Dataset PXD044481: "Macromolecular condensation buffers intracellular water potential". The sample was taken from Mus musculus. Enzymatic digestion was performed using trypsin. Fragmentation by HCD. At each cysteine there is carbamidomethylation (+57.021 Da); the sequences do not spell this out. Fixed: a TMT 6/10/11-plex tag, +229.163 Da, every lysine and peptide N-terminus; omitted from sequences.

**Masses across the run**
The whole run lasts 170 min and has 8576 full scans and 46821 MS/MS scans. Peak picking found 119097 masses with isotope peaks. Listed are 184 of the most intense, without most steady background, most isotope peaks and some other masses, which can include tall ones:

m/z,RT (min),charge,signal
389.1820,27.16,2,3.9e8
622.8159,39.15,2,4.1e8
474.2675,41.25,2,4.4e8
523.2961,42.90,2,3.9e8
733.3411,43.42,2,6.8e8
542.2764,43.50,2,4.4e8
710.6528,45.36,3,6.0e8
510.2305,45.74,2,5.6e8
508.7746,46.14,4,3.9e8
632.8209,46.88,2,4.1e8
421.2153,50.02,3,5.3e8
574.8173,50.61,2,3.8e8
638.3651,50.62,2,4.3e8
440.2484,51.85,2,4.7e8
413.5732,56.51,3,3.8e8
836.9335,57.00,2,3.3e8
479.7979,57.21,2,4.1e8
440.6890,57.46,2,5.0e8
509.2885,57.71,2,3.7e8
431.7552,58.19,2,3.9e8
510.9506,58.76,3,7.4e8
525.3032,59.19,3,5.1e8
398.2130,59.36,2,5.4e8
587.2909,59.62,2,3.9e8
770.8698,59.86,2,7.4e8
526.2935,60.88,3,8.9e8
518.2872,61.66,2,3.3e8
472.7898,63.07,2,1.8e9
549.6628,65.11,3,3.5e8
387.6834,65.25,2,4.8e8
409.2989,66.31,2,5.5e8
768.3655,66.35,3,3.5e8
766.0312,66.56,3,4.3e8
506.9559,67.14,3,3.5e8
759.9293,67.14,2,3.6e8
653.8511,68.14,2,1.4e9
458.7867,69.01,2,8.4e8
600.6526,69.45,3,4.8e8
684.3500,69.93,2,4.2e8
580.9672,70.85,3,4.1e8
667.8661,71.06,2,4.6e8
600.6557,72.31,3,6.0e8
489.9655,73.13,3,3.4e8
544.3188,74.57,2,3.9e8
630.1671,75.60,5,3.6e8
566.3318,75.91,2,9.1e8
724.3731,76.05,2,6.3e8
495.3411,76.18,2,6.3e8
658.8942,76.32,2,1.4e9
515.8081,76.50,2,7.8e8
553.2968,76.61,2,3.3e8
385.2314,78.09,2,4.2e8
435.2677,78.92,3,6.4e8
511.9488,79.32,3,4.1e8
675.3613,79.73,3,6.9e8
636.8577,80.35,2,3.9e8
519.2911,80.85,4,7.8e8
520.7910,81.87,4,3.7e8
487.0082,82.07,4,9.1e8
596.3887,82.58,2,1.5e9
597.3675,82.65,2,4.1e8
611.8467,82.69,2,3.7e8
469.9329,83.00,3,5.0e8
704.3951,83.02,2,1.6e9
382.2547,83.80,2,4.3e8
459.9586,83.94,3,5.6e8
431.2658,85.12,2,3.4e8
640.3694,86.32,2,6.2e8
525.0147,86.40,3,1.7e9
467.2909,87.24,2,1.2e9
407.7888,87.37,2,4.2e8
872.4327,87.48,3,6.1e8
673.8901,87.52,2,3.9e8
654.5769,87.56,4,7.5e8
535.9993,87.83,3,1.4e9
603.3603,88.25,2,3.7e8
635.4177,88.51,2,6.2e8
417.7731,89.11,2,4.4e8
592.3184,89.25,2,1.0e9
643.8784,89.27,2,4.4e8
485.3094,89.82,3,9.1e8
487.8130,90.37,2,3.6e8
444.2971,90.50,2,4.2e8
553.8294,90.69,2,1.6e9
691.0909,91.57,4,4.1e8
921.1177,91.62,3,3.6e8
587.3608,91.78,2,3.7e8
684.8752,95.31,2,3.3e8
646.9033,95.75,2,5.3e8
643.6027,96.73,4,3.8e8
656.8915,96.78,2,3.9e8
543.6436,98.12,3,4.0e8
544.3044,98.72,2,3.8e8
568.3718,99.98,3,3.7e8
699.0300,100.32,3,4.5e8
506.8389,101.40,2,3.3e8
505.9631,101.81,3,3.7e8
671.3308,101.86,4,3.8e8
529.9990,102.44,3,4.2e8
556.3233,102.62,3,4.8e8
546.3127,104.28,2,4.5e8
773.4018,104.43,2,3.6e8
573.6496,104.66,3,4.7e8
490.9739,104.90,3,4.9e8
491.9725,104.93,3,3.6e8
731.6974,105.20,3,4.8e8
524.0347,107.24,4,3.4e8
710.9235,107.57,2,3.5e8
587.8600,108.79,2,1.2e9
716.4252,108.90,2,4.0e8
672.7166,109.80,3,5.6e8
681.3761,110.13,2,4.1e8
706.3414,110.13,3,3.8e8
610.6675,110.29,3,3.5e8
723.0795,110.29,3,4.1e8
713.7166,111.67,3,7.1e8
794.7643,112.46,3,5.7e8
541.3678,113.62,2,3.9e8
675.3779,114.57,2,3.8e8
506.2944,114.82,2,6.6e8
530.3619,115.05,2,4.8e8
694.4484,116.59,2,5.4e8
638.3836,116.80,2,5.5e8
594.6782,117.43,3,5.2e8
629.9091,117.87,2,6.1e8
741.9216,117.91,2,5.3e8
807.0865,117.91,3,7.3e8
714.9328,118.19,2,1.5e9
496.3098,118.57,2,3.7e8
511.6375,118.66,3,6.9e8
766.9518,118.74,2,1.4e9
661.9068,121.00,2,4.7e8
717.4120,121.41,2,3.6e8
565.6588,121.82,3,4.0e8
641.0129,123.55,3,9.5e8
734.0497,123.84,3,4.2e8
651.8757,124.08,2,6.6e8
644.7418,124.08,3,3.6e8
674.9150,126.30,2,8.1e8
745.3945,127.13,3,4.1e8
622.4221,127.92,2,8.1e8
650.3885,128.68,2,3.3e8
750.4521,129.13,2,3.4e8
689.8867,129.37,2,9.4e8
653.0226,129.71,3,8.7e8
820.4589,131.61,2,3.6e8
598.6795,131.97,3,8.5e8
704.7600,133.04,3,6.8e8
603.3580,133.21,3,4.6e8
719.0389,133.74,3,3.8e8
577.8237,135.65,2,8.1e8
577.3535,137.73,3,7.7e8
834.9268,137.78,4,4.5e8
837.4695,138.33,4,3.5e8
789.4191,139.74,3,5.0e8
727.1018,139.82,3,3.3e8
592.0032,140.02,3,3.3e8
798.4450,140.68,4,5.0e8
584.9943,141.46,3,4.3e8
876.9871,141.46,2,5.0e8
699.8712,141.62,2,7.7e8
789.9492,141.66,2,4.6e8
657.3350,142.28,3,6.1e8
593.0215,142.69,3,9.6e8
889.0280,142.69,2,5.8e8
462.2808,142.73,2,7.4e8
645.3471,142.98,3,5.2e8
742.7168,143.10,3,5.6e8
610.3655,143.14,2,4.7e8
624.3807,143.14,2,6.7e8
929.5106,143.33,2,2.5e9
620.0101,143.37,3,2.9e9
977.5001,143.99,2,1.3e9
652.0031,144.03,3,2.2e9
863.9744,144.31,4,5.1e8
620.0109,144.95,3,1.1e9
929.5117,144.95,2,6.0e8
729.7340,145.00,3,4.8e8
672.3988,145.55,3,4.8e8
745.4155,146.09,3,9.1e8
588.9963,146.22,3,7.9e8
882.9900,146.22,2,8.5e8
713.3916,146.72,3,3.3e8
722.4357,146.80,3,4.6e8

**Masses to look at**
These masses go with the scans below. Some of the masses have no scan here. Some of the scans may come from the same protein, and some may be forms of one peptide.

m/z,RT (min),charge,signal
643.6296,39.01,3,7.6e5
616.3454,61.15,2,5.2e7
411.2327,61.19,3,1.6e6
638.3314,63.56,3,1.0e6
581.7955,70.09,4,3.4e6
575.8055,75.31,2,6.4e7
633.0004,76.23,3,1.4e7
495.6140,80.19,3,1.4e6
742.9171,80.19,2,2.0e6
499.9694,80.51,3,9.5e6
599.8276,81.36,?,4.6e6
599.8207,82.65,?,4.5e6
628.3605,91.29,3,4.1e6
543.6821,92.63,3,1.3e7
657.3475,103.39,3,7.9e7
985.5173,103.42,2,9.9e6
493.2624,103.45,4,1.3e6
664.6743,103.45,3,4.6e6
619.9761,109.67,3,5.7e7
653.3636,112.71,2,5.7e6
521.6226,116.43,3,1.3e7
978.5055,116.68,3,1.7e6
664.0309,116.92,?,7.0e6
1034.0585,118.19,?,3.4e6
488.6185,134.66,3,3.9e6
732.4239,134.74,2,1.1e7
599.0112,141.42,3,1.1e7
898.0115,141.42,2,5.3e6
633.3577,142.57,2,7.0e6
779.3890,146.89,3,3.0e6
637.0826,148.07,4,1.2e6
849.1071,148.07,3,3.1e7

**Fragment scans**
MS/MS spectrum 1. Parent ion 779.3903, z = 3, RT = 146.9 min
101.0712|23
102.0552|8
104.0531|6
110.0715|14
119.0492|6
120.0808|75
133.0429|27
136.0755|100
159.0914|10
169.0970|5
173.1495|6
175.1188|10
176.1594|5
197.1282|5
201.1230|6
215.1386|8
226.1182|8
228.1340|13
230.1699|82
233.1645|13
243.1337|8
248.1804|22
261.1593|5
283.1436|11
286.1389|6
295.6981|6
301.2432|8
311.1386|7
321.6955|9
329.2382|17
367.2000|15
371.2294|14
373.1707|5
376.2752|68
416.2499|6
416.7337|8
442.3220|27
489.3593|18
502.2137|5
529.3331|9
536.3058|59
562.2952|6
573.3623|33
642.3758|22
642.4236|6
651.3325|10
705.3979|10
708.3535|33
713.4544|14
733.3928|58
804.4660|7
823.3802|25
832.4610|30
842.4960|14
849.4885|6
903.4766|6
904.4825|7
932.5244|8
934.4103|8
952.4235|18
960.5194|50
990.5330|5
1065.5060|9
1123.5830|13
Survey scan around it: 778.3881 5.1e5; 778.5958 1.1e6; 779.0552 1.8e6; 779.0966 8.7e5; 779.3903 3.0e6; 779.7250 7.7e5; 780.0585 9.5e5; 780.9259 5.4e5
Best match: VLMCVQYFLEDGDCK picked at isotope +1 (confidence 0.99)
Identified fragments:
ion	m/z
y1	376.2752
y2	536.3058
y3	651.3325
y4	708.3535
y5	823.3802
y6	952.4235
y7	1065.5060
b1	329.2382
b2	442.3220
b3	573.3623
b4	733.3928
b5	832.4610
b6	960.5194
b7	1123.5830
y6-H2O	934.4103
a1	301.2432
a4	705.3979
a5	804.4660
a6	932.5244
int LE-CO	215.1386
int VQ	228.1340
int FL-CO	233.1645
int LE	243.1337
int FL	261.1593
int YF-CO	283.1436
int YF	311.1386
immonium Q	101.0712
immonium E	102.0552
immonium M	104.0531
immonium F	120.0808
immonium C(cam)	133.0429
immonium Y	136.0755
tag ion	230.1699

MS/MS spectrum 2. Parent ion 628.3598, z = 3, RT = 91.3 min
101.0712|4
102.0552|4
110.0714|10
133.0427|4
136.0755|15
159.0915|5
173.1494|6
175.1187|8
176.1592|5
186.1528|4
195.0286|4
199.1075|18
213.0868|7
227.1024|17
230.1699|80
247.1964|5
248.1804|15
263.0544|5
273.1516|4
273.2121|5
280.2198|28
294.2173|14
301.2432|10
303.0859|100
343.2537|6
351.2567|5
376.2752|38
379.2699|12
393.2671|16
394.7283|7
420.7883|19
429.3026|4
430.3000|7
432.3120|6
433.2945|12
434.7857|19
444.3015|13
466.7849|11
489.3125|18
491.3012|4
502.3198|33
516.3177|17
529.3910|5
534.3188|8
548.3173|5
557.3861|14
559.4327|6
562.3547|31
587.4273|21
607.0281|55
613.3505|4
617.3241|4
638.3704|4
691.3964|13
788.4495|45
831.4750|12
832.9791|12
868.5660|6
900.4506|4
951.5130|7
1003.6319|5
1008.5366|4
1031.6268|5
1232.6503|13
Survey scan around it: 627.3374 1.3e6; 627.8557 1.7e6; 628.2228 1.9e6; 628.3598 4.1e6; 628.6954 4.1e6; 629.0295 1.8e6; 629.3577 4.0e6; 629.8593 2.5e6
Best match: KPTM[Oxidation]YPEWK (confidence 0.99)
Identified fragments:
ion	m/z
y1	376.2752
y2	562.3547
y3	691.3964
y4	788.4495
y4^2+	394.7283
y5	951.5130
b1	587.4273
b1^2+	294.2173
b3^2+	393.2671
b4^2+	466.7849
b5^2+	548.3173
y8-CH4SO	1232.6503
b4-CH4SO	868.5660
b5-CH4SO	1031.6268
a1	559.4327
precursor-CH4SO^3+	607.0281
immonium E	102.0552
immonium Y	136.0755
immonium W	159.0915
tag ion	230.1699

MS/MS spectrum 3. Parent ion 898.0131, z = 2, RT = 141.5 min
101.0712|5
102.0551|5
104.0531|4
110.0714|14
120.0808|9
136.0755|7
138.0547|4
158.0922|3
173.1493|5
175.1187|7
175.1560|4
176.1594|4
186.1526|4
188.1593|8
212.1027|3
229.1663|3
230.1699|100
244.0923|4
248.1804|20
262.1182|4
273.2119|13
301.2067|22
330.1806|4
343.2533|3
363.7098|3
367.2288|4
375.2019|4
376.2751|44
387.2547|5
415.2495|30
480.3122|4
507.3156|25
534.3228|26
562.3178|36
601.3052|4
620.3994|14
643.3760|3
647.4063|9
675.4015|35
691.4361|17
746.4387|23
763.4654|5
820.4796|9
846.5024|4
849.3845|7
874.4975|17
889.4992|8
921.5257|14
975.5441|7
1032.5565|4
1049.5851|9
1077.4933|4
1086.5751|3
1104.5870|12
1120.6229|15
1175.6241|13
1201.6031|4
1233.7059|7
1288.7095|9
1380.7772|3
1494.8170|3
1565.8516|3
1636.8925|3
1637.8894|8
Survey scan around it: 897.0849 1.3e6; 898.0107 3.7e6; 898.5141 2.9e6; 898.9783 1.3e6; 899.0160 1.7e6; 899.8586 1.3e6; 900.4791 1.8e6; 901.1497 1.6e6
Best match: ANFLAQTEALMK (confidence 0.99)
Identified fragments:
ion	m/z
y1	376.2751
y2	507.3156
y3	620.3994
y4	691.4361
y5	820.4796
y6	921.5257
y7	1049.5851
y8	1120.6229
y9	1233.7059
y10	1380.7772
y11	1494.8170
b1	301.2067
b2	415.2495
b3	562.3178
b4	675.4015
b5	746.4387
b6	874.4975
b7	975.5441
b8	1104.5870
b9	1175.6241
b10	1288.7095
y7-NH3	1032.5565
b8-H2O	1086.5751
a1	273.2119
a2	387.2547
a3	534.3228
a4	647.4063
a6	846.5024
precursor-NH3^2+	889.4992
int NF	262.1182
int NFL	375.2019
immonium Q	101.0712
immonium E	102.0551
immonium M	104.0531
immonium F	120.0808
tag ion	230.1699

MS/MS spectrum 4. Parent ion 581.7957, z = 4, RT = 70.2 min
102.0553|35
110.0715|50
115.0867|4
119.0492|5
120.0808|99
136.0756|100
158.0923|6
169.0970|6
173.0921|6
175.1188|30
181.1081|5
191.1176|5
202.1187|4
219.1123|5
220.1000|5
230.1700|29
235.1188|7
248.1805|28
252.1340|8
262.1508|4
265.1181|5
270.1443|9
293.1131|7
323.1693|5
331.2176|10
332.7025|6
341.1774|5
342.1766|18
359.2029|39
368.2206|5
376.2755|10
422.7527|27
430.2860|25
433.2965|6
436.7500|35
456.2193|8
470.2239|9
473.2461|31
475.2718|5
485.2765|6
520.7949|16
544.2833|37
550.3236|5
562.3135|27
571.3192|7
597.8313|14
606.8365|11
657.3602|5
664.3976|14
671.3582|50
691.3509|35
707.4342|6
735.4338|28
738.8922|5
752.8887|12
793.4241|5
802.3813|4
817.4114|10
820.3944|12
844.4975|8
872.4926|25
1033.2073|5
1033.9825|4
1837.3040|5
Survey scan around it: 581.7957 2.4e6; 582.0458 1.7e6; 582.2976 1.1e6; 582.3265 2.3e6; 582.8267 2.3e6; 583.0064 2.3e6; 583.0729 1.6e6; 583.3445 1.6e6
Best match: TVPHAHPATAEYEFANPSR (confidence 0.99)
Identified fragments:
ion	m/z
y1	175.1188
y2	262.1508
y3	359.2029
y4	473.2461
y5	544.2833
y6	691.3509
y7	820.3944
b1	331.2176
b2	430.2860
b4	664.3976
b4^2+	332.7025
b5	735.4338
b5^2+	368.2206
b6	872.4926
b6^2+	436.7500
b7^2+	485.2765
b8^2+	520.7949
b9^2+	571.3192
b10^2+	606.8365
b11^2+	671.3582
b12^2+	752.8887
b13^2+	817.4114
y1-NH3	158.0923
y3-NH3	342.1766
y4-NH3	456.2193
y7-H2O	802.3813
b9-H2O^2+	562.3135
b10-H2O^2+	597.8313
a5	707.4342
a6	844.4975
int PA	169.0970
int AT	173.0921
int FA-CO	191.1176
int FA	219.1123
int PH	235.1188
int PAT-H2O	252.1340
int EY-CO	265.1181
int PAT	270.1443
int EY	293.1131
int PATAE	470.2239
immonium E	102.0553
immonium H	110.0715
immonium F	120.0808
immonium Y	136.0756
tag ion	230.1700

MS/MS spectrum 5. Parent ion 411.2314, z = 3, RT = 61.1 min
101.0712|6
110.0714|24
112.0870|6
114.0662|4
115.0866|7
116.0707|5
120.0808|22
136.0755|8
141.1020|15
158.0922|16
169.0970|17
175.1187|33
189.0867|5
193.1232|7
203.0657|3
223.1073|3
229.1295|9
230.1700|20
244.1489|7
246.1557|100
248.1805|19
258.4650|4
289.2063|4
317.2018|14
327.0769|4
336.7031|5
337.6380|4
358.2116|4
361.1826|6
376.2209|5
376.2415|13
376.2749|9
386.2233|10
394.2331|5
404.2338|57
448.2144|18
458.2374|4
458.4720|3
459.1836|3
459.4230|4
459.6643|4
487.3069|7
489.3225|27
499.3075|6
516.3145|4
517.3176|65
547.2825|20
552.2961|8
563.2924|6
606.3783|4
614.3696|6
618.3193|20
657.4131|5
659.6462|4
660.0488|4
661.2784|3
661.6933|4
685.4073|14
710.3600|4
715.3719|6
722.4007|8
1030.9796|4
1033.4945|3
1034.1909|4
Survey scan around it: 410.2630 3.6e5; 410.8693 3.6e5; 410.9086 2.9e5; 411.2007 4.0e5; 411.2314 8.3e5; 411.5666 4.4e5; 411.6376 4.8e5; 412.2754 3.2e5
Best match: SSLPAVSDAR (confidence 0.99)
Identified fragments:
ion	m/z
y1	175.1187
y2	246.1557
y3	361.1826
y4	448.2144
y5	547.2825
y6	618.3193
y7	715.3719
b1	317.2018
b2	404.2338
b3	517.3176
b4	614.3696
b5	685.4073
y1-NH3	158.0922
y2-NH3	229.1295
b2-H2O	386.2233
b3-H2O	499.3075
a1	289.2063
a2	376.2415
a3	489.3225
a5	657.4131
int PA-CO	141.1020
int PA	169.0970
int SD	203.0657
immonium R-NH3	112.0870
tag ion	230.1700

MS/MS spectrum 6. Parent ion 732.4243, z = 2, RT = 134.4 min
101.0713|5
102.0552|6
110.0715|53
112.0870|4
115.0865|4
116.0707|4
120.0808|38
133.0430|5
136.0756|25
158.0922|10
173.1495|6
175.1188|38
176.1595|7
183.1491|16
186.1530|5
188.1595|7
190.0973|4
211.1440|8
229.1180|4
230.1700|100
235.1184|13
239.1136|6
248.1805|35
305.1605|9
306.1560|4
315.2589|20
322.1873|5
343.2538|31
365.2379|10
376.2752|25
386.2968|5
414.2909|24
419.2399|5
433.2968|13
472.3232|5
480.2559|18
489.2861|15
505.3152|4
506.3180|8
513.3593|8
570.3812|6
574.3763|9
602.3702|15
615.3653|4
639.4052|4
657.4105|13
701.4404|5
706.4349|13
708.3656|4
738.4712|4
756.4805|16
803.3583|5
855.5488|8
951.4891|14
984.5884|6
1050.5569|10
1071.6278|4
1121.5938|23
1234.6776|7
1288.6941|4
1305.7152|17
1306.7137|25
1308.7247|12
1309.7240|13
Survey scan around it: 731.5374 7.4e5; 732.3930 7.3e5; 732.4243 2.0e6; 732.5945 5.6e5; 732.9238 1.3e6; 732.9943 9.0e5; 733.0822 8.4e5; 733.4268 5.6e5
Best match: LAVGSVVESAFR (confidence 0.99)
Identified fragments:
ion	m/z
y1	175.1188
y2	322.1873
y4	480.2559
y6	708.3656
y9	951.4891
y10	1050.5569
y11	1121.5938
b1	343.2538
b2	414.2909
b3	513.3593
b4	570.3812
b5	657.4105
b6	756.4805
b7	855.5488
b8	984.5884
b9	1071.6278
y1-NH3	158.0922
y2-NH3	305.1605
b5-H2O	639.4052
b6-H2O	738.4712
a1	315.2589
a2	386.2968
immonium E	102.0552
immonium R-NH3	112.0870
immonium F	120.0808
tag ion	230.1700

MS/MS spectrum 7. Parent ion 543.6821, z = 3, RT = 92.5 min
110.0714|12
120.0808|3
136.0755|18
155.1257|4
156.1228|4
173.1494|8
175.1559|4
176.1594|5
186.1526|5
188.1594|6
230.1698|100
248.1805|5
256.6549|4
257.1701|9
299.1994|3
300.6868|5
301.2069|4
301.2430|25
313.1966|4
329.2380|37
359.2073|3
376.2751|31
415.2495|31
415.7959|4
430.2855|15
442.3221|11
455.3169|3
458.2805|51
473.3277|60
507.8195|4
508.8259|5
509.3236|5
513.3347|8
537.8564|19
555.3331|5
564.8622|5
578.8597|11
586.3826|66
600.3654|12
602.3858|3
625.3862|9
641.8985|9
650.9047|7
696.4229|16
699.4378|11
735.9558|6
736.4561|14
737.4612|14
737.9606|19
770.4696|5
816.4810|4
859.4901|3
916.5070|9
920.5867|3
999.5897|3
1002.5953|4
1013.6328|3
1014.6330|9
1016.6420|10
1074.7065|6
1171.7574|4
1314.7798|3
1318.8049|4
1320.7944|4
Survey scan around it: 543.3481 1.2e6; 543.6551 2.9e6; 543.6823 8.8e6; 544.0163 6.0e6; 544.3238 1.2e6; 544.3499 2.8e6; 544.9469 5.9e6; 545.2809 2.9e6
Best match: VEPPFKPK (confidence 0.99)
Identified fragments:
ion	m/z
y1	376.2751
y2	473.3277
y3^2+	415.7959
y5	1074.7065
y5^2+	537.8564
y6	1171.7574
y6^2+	586.3826
y7^2+	650.9047
b1	329.2380
b2	458.2805
b3	555.3331
b6^2+	578.8597
y2-H2O	455.3169
y7-H2O^2+	641.8985
a1	301.2430
a2	430.2855
int PFK	602.3858
int PPFK	699.4378
immonium F	120.0808
tag ion	230.1698

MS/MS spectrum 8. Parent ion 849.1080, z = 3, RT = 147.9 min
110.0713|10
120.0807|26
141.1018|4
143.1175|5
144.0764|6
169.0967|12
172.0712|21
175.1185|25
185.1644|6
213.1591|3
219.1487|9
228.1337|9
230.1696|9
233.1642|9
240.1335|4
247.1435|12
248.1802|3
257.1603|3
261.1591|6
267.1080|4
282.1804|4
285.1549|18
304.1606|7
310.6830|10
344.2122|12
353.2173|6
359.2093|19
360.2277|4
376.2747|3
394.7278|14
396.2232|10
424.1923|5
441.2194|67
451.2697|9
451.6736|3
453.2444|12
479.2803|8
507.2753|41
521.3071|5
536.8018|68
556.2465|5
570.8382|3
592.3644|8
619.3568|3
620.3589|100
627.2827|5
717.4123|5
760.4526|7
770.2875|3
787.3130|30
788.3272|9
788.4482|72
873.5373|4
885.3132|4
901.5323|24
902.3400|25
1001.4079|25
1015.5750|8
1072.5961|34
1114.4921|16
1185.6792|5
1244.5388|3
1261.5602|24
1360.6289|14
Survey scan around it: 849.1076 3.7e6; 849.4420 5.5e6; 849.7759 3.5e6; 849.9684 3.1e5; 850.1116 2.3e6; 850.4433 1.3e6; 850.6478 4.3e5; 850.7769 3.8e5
Best match: NYLPAINGIVFLVDCADHER (confidence 0.99)
Identified fragments:
ion	m/z
y1	175.1185
y2	304.1606
y3	441.2194
y4	556.2465
y5	627.2827
y6	787.3130
y7	902.3400
y7^2+	451.6736
y8	1001.4079
y9	1114.4921
y10	1261.5602
y11	1360.6289
b1	344.2122
b2	507.2753
b3	620.3589
b4	717.4123
b5	788.4482
b6	901.5323
b7	1015.5750
b8	1072.5961
b9	1185.6792
y3-NH3	424.1923
y6-NH3	770.2875
y7-NH3	885.3132
y10-NH3	1244.5388
a2	479.2803
a3	592.3644
a5	760.4526
a6	873.5373
int PA-CO	141.1018
int NG-CO	144.0764
int PA	169.0967
int NG	172.0712
int IV-CO	185.1644
int IV	213.1591
int VF-CO	219.1487
int IN	228.1337
int FL-CO	233.1642
int VF	247.1435
int FL	261.1591
int HE	267.1080
int LPA	282.1804
int ING	285.1549
int IVF	360.2277
int PAIN	396.2232
int PAING	453.2444
immonium H	110.0713
immonium F	120.0807
tag ion	230.1696

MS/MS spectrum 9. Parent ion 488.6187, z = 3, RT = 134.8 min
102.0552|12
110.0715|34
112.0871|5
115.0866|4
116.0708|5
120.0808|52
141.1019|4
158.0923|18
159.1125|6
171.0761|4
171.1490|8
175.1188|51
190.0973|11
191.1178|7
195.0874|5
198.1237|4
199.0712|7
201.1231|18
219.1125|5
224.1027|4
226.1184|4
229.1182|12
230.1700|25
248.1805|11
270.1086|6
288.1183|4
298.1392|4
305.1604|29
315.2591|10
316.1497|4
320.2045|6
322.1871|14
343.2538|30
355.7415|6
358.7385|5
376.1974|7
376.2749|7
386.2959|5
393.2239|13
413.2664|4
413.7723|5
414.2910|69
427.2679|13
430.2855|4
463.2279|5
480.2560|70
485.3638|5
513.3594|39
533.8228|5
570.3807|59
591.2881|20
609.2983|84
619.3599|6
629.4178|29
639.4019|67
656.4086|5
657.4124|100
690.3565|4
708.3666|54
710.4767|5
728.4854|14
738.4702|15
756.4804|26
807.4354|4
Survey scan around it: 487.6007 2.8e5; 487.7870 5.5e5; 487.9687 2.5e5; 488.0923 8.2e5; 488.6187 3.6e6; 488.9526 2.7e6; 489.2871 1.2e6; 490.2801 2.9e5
The same neutral mass as scan 6, at another charge and at about the same time. Recurring here: that scan's b3, b4, b5, b6, y1, y2, y4 and y6.
Best match: LAVGSVVESAFR (confidence 0.99)
Identified fragments:
ion	m/z
y1	175.1188
y2	322.1871
y3	393.2239
y4	480.2560
y5	609.2983
y6	708.3666
y7	807.4354
b1	343.2538
b2	414.2910
b3	513.3594
b4	570.3807
b5	657.4124
b6	756.4804
y1-NH3	158.0923
y2-NH3	305.1604
y3-NH3	376.1974
y4-NH3	463.2279
y5-H2O	591.2881
y6-H2O	690.3565
b5-H2O	639.4019
b6-H2O	738.4702
a1	315.2591
a2	386.2959
a3	485.3638
a5	629.4178
a6	728.4854
int AF-CO	191.1178
int VE-CO	201.1231
int AF	219.1125
int VE	229.1182
int ESA-H2O	270.1086
int ESA	288.1183
int VES-H2O	298.1392
int VES	316.1497
immonium E	102.0552
immonium R-NH3	112.0871
immonium F	120.0808
tag ion	230.1700

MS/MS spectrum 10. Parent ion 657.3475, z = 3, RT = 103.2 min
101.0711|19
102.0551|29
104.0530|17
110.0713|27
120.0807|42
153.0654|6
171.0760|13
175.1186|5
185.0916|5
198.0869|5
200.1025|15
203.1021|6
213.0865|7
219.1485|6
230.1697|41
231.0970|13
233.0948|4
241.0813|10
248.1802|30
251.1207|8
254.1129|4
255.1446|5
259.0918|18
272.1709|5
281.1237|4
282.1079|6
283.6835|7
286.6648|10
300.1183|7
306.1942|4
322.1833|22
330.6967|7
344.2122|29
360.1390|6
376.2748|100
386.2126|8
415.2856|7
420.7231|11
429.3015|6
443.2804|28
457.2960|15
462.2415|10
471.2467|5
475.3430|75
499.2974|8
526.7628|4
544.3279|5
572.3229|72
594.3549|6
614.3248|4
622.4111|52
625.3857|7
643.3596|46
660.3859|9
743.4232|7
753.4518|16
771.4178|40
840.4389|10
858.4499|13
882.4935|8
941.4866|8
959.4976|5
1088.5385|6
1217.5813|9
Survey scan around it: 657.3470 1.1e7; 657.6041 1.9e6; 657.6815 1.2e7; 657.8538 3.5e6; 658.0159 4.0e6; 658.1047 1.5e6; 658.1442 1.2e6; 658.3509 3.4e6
Best match: NVEAQSTEEMFVK (confidence 0.99)
Identified fragments:
ion	m/z
y1	376.2748
y2	475.3430
y3	622.4111
y4	753.4518
y5	882.4935
b1	344.2122
b2	443.2804
b3	572.3229
b4	643.3596
b5	771.4178
b6	858.4499
b7	959.4976
b8	1088.5385
b9	1217.5813
b6-H2O	840.4389
b7-H2O	941.4866
a2	415.2856
a3	544.3279
a5	743.4232
int AQ	200.1025
int TE-CO	203.1021
int TE-H2O	213.0865
int TE	231.0970
int EE-H2O	241.0813
int EE	259.0918
int TEE	360.1390
immonium Q	101.0711
immonium E	102.0551
immonium M	104.0530
immonium F	120.0807
tag ion	230.1697

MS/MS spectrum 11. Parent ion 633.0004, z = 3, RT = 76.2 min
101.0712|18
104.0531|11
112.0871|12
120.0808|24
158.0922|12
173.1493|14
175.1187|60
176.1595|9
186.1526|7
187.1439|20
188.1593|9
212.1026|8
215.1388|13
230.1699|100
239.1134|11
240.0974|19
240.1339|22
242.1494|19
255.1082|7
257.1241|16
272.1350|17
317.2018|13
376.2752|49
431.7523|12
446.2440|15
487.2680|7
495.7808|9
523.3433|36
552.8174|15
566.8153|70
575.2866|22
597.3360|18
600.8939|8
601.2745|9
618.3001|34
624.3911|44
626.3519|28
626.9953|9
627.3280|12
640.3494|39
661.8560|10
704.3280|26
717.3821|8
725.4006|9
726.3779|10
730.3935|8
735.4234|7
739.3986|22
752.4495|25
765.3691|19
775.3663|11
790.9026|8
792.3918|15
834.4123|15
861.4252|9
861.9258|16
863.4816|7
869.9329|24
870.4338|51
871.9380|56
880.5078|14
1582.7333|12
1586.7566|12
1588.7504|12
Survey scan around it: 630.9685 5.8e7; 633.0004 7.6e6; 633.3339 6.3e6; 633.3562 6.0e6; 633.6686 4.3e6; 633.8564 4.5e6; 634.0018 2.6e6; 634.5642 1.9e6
Best match: SEEEAKFPTMNR (confidence 0.99)
Identified fragments:
ion	m/z
y1	175.1187
y5	618.3001
y6	765.3691
y8^2+	597.3360
y9^2+	661.8560
y10^2+	726.3779
y11^2+	790.9026
b1	317.2018
b2	446.2440
b3	575.2866
b4	704.3280
b5	775.3663
b6^2+	566.8153
b7^2+	640.3494
b9^2+	739.3986
y1-NH3	158.0922
y2-NH3	272.1350
y5-NH3	601.2745
y7-H2O^2+	552.8174
b9-H2O^2+	730.3935
precursor-H2O^3+	626.9953
precursor-NH3^3+	627.3280
immonium M	104.0531
immonium R-NH3	112.0871
immonium F	120.0808
tag ion	230.1699

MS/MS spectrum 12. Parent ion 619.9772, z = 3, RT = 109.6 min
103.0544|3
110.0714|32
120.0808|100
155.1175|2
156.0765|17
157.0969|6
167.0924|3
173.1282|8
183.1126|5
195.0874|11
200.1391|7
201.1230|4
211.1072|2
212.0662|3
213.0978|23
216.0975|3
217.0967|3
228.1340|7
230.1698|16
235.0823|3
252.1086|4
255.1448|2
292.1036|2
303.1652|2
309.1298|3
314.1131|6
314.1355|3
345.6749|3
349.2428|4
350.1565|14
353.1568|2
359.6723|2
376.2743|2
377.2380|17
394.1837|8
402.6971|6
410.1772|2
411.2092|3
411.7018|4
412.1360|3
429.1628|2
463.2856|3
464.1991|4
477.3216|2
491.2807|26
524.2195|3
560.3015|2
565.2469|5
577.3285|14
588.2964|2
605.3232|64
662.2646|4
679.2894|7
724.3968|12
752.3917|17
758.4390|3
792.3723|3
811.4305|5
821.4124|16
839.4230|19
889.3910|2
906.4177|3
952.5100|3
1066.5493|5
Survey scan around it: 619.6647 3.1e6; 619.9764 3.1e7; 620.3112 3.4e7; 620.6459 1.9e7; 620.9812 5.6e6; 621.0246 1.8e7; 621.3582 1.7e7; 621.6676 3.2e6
Best match: FNNFSLNLNTNHGH (confidence 0.99)
Identified fragments:
ion	m/z
y1	156.0765
y2	213.0978
y3	350.1565
y4	464.1991
y5	565.2469
y6	679.2894
y7	792.3723
y8	906.4177
b1	377.2380
b2	491.2807
b3	605.3232
b4	752.3917
b5	839.4230
b6	952.5100
b7	1066.5493
y2-H2O	195.0874
y6-NH3	662.2646
y8-NH3	889.3910
b3-NH3	588.2964
b5-H2O	821.4124
a1	349.2428
a2	463.2856
a3	577.3285
a4	724.3968
a5	811.4305
int SL-CO	173.1282
int SL-H2O	183.1126
int LN-CO	200.1391
int SL	201.1230
int NT	216.0975
int LN	228.1340
int NH	252.1086
int NHG	309.1298
int TNH	353.1568
int TNHG	410.1772
immonium H	110.0714
immonium F	120.0808
tag ion	230.1698

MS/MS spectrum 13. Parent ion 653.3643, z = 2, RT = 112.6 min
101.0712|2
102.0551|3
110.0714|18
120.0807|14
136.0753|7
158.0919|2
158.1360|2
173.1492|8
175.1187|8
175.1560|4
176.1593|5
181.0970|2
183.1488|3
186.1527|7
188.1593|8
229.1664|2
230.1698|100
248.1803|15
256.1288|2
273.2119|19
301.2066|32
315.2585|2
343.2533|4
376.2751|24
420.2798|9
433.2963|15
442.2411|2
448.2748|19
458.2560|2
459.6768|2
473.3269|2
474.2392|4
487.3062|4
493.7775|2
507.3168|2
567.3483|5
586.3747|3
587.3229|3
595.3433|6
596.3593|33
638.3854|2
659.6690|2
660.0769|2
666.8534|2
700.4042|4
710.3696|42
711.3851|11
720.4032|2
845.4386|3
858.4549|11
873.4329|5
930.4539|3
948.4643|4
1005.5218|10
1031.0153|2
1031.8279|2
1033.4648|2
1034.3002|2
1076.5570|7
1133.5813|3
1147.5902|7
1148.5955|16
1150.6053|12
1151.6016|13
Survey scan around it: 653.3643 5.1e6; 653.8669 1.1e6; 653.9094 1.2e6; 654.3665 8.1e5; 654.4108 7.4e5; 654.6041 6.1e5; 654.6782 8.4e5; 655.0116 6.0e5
Best match: AFFDYGK (confidence 0.99)
Identified fragments:
ion	m/z
y1	376.2751
y2	433.2963
y3	596.3593
y4	711.3851
y5	858.4549
y6	1005.5218
b1	301.2066
b2	448.2748
b3	595.3433
b4	710.3696
b5	873.4329
b6	930.4539
a1	273.2119
a2	420.2798
a3	567.3483
a5	845.4386
immonium F	120.0807
immonium Y	136.0753
tag ion	230.1698

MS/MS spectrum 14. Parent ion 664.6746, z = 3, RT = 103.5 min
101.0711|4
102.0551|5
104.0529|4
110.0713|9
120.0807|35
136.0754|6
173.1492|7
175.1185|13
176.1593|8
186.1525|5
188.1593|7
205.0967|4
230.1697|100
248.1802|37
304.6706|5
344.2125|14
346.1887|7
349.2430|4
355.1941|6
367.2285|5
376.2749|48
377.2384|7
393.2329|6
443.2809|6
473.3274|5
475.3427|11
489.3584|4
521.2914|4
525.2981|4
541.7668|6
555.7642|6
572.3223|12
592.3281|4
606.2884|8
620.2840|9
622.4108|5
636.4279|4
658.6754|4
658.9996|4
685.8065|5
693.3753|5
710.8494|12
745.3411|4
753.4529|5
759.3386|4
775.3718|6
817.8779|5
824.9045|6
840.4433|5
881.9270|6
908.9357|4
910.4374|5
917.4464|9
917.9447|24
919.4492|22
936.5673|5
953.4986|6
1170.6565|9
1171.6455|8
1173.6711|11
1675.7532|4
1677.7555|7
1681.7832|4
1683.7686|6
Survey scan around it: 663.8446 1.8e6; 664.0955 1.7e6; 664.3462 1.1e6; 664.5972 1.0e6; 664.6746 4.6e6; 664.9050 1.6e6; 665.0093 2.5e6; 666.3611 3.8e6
Relative to scan 10, the neutral mass is about 21.98 Da heavier. The peaks in common include that scan's b1, b2, b3, y1, y2, y3 and y4.
Best match: NVEAQSTEEMFVK and a sodium ion in place of a proton (+21.982 Da), position not fixed by the fragments (confidence 0.90)
Identified fragments:
ion	m/z
y1	376.2749
y2	475.3427
y3	622.4108
y4	753.4529
y10^2+	710.8494
y11^2+	775.3718
y12^2+	824.9045
b1	344.2125
b2	443.2809
b3	572.3223
b6-H2O	840.4433
precursor-H2O^3+	658.6754
precursor-NH3^3+	658.9996
immonium Q	101.0711
immonium E	102.0551
immonium M	104.0529
immonium F	120.0807
tag ion	230.1697

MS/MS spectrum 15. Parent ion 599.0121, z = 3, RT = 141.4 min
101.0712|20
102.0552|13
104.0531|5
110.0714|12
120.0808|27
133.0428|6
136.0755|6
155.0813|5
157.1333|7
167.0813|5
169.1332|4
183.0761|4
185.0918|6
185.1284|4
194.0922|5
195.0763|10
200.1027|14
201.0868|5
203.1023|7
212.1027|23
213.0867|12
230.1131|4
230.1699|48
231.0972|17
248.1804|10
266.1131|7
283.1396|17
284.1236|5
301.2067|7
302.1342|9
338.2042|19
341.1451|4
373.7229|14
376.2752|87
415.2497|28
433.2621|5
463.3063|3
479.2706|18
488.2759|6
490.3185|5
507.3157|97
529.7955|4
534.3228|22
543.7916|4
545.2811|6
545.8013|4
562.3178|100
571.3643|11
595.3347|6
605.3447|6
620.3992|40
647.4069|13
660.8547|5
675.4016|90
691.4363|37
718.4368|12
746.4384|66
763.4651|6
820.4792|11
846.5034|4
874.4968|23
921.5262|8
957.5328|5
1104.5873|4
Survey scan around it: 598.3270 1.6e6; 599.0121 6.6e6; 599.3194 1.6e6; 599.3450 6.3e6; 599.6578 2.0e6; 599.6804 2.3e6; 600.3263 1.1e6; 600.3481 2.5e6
The same neutral mass as scan 3, at another charge and at about the same time. Recurring here: that scan's b6, b8, y1, y2, y3, y4, y5 and y6.
Best match: ANFLAQTEALMK (confidence 0.99)
Identified fragments:
ion	m/z
y1	376.2752
y2	507.3157
y3	620.3992
y4	691.4363
y5	820.4792
y6	921.5262
b1	301.2067
b2	415.2497
b3	562.3178
b4	675.4016
b5	746.4384
b6	874.4968
b8	1104.5873
b7-H2O	957.5328
a3	534.3228
a4	647.4069
a6	846.5034
int LA-CO	157.1333
int EA-H2O	183.0761
int LA	185.1284
int AQ	200.1027
int EA	201.0868
int TE-CO	203.1023
int QT-H2O	212.1027
int TE-H2O	213.0867
int QT	230.1131
int TE	231.0972
int TEA-H2O	284.1236
int TEA	302.1342
immonium Q	101.0712
immonium E	102.0552
immonium M	104.0531
immonium F	120.0808
tag ion	230.1699

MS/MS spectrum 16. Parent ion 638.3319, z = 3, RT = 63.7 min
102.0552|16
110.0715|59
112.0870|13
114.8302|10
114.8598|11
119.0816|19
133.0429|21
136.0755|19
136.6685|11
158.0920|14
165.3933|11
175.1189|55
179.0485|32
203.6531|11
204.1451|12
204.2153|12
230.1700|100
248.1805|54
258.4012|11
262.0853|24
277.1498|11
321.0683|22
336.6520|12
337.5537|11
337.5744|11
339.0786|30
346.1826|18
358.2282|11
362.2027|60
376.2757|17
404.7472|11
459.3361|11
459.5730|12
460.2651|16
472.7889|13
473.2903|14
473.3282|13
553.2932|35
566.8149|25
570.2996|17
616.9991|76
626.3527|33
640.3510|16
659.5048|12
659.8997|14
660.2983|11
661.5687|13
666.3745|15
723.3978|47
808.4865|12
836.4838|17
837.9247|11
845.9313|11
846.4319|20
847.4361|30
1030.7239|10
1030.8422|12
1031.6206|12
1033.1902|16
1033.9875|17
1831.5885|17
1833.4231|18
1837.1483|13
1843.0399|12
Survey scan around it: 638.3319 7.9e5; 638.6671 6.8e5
Compared with scan 11, this peptide measures about 15.99 Da heavier. Shared peaks include that scan's b6^2+, b7^2+ and y1.
Best match: SEEEAKFPTM[Oxidation]NR (confidence 0.90)
Identified fragments:
ion	m/z
y1	175.1189
b6^2+	566.8149
b7^2+	640.3510
y1-NH3	158.0920
y5-CH4SO	570.2996
precursor-CH4SO^3+	616.9991
immonium E	102.0552
immonium R-NH3	112.0870
tag ion	230.1700

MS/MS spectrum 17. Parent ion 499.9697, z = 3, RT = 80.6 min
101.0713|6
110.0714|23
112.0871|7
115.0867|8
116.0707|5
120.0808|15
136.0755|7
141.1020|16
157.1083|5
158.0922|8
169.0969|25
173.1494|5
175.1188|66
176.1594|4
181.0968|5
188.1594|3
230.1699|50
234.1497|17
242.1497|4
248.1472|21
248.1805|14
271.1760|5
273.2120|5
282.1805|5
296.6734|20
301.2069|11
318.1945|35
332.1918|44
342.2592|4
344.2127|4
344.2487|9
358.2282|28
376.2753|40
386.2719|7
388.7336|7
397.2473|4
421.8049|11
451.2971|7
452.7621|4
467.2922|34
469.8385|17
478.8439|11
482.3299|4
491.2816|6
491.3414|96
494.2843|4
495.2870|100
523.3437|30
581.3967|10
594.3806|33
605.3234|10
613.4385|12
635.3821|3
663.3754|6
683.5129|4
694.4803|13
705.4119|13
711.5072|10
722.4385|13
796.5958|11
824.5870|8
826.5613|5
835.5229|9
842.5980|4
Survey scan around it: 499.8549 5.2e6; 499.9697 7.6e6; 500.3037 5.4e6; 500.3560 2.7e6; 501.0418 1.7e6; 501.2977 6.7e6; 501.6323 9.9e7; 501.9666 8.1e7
Best match: AGHPALQAFK (confidence 0.99)
Identified fragments:
ion	m/z
y1	376.2753
y2	523.3437
y3	594.3806
y4	722.4385
y5	835.5229
b1	301.2069
b2	358.2282
b3	495.2870
b3^2+	248.1472
b4^2+	296.6734
b5	663.3754
b5^2+	332.1918
b6^2+	388.7336
b7^2+	452.7621
y4-NH3	705.4119
a1	273.2120
a3	467.2922
a5	635.3821
int PA-CO	141.1020
int PA	169.0969
int LQ	242.1497
int PAL	282.1805
immonium Q	101.0713
immonium H	110.0714
immonium F	120.0808
tag ion	230.1699

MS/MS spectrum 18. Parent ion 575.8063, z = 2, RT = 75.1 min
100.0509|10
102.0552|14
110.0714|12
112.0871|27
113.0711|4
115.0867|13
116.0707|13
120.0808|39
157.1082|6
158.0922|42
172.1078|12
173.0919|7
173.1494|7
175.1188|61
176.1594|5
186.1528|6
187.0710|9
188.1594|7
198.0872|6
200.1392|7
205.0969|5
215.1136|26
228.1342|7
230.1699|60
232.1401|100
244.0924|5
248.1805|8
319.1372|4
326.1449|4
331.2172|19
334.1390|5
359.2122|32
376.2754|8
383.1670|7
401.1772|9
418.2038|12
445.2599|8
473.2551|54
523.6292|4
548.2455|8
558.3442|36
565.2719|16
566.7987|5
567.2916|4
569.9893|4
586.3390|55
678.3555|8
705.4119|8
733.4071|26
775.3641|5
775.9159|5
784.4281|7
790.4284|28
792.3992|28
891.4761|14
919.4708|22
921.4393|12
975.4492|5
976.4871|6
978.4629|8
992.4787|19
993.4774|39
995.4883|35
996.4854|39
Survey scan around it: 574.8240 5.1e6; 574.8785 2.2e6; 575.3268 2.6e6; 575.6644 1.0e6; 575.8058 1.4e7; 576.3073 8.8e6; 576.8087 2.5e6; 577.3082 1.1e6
Best match: ENIFGEGR (confidence 0.99)
Identified fragments:
ion	m/z
y1	175.1188
y2	232.1401
y4	418.2038
y5	565.2719
y6	678.3555
y7	792.3992
b1	359.2122
b2	473.2551
b3	586.3390
b4	733.4071
b5	790.4284
b6	919.4708
b7	976.4871
y1-H2O	157.1082
y1-NH3	158.0922
y2-NH3	215.1136
y4-NH3	401.1772
y5-NH3	548.2455
a1	331.2172
a2	445.2599
a3	558.3442
a4	705.4119
a6	891.4761
precursor-H2O^2+	566.7987
precursor-NH3^2+	567.2916
int GE	187.0710
int NI-CO	200.1392
int FG	205.0969
int NI	228.1342
int GEG	244.0924
int FGE	334.1390
immonium E	102.0552
immonium R-NH3	112.0871
immonium F	120.0808
tag ion	230.1699

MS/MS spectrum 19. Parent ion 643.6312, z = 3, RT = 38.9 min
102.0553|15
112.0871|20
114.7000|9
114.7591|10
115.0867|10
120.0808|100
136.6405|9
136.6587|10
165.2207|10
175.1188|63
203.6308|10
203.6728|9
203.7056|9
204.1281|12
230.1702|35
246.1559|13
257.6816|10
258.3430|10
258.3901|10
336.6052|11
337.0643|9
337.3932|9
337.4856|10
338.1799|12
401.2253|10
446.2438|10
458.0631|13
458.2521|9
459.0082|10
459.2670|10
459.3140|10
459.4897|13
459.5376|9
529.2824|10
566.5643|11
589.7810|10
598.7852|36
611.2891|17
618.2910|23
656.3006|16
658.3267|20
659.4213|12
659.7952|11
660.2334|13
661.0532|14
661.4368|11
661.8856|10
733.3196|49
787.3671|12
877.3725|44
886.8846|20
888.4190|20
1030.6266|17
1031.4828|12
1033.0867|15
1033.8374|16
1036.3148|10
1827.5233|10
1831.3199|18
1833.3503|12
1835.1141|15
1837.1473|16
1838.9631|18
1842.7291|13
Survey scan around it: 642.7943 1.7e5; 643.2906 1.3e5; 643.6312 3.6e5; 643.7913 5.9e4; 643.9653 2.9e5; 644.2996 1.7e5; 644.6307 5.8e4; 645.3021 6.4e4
Best match: SEGDDSGFTEEQSRR (confidence 0.90)
Identified fragments:
ion	m/z
y1	175.1188
y5^2+	338.1799
y10^2+	598.7852
y11^2+	656.3006
b2	446.2438
b4	618.2910
b5	733.3196
b7	877.3725
y3-NH3	401.2253
y4-NH3	529.2824
y5-NH3	658.3267
y6-NH3	787.3671
y7-NH3	888.4190
y10-H2O^2+	589.7810
immonium E	102.0553
immonium R-NH3	112.0871
immonium F	120.0808
tag ion	230.1702

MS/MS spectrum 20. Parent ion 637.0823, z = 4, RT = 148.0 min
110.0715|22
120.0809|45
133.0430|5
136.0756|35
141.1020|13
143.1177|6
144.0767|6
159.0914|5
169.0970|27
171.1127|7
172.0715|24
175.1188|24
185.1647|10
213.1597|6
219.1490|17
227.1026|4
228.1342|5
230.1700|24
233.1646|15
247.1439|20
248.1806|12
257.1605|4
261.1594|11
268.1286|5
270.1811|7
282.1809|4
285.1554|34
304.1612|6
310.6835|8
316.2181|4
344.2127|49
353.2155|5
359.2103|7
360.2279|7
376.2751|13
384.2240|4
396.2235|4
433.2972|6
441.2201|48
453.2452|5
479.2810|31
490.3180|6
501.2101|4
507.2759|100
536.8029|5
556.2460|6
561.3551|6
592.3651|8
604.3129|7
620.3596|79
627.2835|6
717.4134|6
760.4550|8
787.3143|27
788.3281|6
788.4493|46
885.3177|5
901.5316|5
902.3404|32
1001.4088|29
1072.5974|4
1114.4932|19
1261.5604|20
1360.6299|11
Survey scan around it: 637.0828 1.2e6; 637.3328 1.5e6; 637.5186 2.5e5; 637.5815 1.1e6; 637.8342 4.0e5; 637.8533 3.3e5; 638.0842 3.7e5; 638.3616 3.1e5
The same neutral mass as scan 8, in a different charge state and at about the same time. Recurring here: scan 8's y4, y5, y6, y7, y8, y9, y10 and y11.
Best match: NYLPAINGIVFLVDCADHER (confidence 0.99)
Identified fragments:
ion	m/z
y1	175.1188
y2	304.1612
y3	441.2201
y4	556.2460
y5	627.2835
y6	787.3143
y7	902.3404
y8	1001.4088
y8^2+	501.2101
y9	1114.4932
y10	1261.5604
y11	1360.6299
b1	344.2127
b2	507.2759
b3	620.3596
b4	717.4134
b5	788.4493
b6	901.5316
b8	1072.5974
y7-NH3	885.3177
a1	316.2181
a2	479.2810
a3	592.3651
a5	760.4550
int PA-CO	141.1020
int GI-CO	143.1177
int NG-CO	144.0767
int PA	169.0970
int GI	171.1127
int NG	172.0715
int IV-CO	185.1647
int IV	213.1597
int VF-CO	219.1490
int IN	228.1342
int FL-CO	233.1646
int VF	247.1439
int FL	261.1594
int GIV	270.1811
int LPA	282.1809
int ING	285.1554
int IVF	360.2279
int NGIV	384.2240
int PAIN	396.2235
int PAING	453.2452
immonium H	110.0715
immonium F	120.0809
immonium C(cam)	133.0430
immonium Y	136.0756
tag ion	230.1700

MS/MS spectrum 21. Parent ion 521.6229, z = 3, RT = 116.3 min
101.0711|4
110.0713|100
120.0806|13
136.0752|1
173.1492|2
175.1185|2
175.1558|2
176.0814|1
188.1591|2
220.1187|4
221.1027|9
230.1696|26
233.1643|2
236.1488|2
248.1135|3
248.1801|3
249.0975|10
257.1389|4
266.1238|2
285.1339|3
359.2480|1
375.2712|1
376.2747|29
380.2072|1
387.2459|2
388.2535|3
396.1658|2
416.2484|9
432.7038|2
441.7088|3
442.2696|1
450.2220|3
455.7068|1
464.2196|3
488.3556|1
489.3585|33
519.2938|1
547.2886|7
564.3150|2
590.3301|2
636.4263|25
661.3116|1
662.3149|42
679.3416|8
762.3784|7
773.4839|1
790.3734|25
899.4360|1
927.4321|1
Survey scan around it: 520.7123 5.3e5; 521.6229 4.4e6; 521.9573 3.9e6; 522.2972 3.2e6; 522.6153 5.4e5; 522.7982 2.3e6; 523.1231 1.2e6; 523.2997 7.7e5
Best match: WMDQHFLK (confidence 0.99)
Identified fragments:
ion	m/z
y1	376.2747
y2	489.3585
y3	636.4263
y4	773.4839
y4^2+	387.2459
b1	416.2484
b2	547.2886
b3	662.3149
b4	790.3734
b5	927.4321
b5^2+	464.2196
y1-NH3	359.2480
b5-NH3^2+	455.7068
a1	388.2535
a2	519.2938
a4	762.3784
a5	899.4360
int HF-CO	257.1389
int QH	266.1238
int HF	285.1339
immonium Q	101.0711
immonium H	110.0713
immonium F	120.0806
tag ion	230.1696

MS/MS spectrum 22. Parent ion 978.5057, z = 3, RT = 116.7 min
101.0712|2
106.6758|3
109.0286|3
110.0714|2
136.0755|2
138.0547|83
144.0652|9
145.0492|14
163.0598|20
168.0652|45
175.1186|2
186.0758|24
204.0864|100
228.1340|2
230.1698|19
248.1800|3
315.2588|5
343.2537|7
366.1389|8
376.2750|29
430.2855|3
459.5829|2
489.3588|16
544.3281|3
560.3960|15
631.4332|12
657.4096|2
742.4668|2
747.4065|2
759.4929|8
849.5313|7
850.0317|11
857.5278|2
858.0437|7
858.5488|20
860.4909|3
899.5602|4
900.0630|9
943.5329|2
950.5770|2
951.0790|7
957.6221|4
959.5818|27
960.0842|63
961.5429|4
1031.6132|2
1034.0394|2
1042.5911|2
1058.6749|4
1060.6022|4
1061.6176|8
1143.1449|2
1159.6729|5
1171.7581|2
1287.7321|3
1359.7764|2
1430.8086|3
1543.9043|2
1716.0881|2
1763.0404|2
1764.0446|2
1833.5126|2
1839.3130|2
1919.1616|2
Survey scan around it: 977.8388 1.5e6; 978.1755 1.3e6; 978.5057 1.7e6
Best match: ISNLTVVQAAIK plus an N-glycan near 1216 Da; its composition is open, taking the precursor as the M+2 isotope peak (confidence 0.90)
Identified fragments:
ion	m/z
y1	376.2750
y2	489.3588
y3	560.3960
y4	631.4332
y5	759.4929
y7	957.6221
y8	1058.6749
y9	1171.7581
b1	343.2537
b2	430.2855
b3	544.3281
b4	657.4096
b6	857.5278
y5-NH3	742.4668
a1	315.2588
HexNAc fragment	138.0547
HexNAc fragment	144.0652
HexNAc-2H2O	168.0652
HexNAc-H2O	186.0758
HexNAc	204.0864
HexHexNAc	366.1389
Y0^2+	858.0437
Y1^2+	959.5818
int NL	228.1340
immonium Q	101.0712
tag ion	230.1698

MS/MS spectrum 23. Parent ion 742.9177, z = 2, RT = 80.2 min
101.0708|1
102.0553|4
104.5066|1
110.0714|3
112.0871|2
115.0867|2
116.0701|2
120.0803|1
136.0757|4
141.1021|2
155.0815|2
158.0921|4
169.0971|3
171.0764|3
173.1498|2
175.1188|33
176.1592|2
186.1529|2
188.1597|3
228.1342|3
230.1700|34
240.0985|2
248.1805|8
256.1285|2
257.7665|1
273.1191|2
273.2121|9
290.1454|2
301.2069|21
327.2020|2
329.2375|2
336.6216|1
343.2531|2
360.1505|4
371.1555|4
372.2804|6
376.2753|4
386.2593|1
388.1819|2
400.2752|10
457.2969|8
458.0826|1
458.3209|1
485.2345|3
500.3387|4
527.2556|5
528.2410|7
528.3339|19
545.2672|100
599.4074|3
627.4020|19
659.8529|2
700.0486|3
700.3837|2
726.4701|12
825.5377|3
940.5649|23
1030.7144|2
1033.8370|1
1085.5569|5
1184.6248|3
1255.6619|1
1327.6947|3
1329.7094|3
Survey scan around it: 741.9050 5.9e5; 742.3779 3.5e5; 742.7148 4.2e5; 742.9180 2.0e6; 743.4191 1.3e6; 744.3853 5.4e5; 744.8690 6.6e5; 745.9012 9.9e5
Best match: AVGAVVVDPASDR (confidence 0.99)
Identified fragments:
ion	m/z
y1	175.1188
y2	290.1454
y5	545.2672
y11	1085.5569
y12	1184.6248
b1	301.2069
b2	400.2752
b3	457.2969
b4	528.3339
b5	627.4020
b6	726.4701
b7	825.5377
b8	940.5649
y1-NH3	158.0921
y2-NH3	273.1191
y3-NH3	360.1505
y5-H2O	527.2556
y5-NH3	528.2410
a1	273.2121
a2	372.2804
a4	500.3387
a5	599.4074
int PA-CO	141.1021
int PA	169.0971
int VGA	228.1342
int PAS	256.1285
int VGAV	327.2020
int DPAS	371.1555
immonium R-NH3	112.0871
tag ion	230.1700

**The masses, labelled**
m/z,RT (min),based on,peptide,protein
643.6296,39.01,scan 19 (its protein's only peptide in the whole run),SEGDDSGFTEEQSRR,Ccser1 (rests on one peptide)
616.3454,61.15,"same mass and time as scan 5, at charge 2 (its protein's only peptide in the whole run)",SSLPAVSDAR,Wasf2 (rests on one peptide)
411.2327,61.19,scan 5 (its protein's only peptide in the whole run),SSLPAVSDAR,Wasf2 (rests on one peptide)
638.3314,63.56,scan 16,SEEEAKFPTM[Oxidation]NR,Prkcd
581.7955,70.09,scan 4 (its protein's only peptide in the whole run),TVPHAHPATAEYEFANPSR,Hspb2 (rests on one peptide)
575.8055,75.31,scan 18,ENIFGEGR,Prkcd
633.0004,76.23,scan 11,SEEEAKFPTMNR,Prkcd
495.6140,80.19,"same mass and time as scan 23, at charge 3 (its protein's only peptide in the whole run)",AVGAVVVDPASDR,Adat3 (rests on one peptide)
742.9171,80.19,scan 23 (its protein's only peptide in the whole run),AVGAVVVDPASDR,Adat3 (rests on one peptide)
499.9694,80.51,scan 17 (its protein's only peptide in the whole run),AGHPALQAFK,Vill (rests on one peptide)
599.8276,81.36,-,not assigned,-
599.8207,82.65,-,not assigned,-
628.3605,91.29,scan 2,KPTM[Oxidation]YPEWK,Prkcd
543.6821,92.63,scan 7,VEPPFKPK,Prkcd
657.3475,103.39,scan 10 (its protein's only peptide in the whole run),NVEAQSTEEMFVK,Cd47 (rests on one peptide)
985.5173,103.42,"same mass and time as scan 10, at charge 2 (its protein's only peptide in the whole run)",NVEAQSTEEMFVK,Cd47 (rests on one peptide)
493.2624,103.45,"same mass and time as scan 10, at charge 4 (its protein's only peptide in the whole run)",NVEAQSTEEMFVK,Cd47 (rests on one peptide)
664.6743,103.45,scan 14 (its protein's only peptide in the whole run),"NVEAQSTEEMFVK plus a sodium ion in place of a proton (+21.982 Da), site not determined",Cd47 (rests on one peptide)
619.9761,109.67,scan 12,FNNFSLNLNTNHGH,Gpi
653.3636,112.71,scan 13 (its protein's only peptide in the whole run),AFFDYGK,Prorp (rests on one peptide)
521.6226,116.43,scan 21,WMDQHFLK,Gpi
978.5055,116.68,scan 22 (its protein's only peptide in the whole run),"ISNLTVVQAAIK, glycosylated (about 1216 Da of glycan, composition uncertain), taking the precursor as the M+2 isotope peak",Ikbip (rests on one peptide)
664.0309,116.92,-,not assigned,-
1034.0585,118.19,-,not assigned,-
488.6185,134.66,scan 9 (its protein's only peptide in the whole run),LAVGSVVESAFR,Podn (rests on one peptide)
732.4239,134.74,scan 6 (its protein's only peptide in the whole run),LAVGSVVESAFR,Podn (rests on one peptide)
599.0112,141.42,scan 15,ANFLAQTEALMK,Gpi
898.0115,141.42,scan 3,ANFLAQTEALMK,Gpi
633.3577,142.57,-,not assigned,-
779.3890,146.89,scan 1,VLMCVQYFLEDGDCK picked at isotope +1,Prkcd
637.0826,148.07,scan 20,NYLPAINGIVFLVDCADHER,Sar1b
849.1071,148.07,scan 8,NYLPAINGIVFLVDCADHER,Sar1b

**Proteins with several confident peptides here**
- Scans 1, 2, 7, 11, 16 and 18: 5 peptides of Protein kinase C delta type (Prkcd, P28867). These scans cover residues 48-56, 114-128, 133-144, 495-502 and 614-621 of its 674 residues.
- Scans 3, 12, 15 and 21: 3 peptides of Glucose-6-phosphate isomerase (Gpi, P06745). These scans cover residues 37-50, 302-309 and 427-438 of its 558 residues.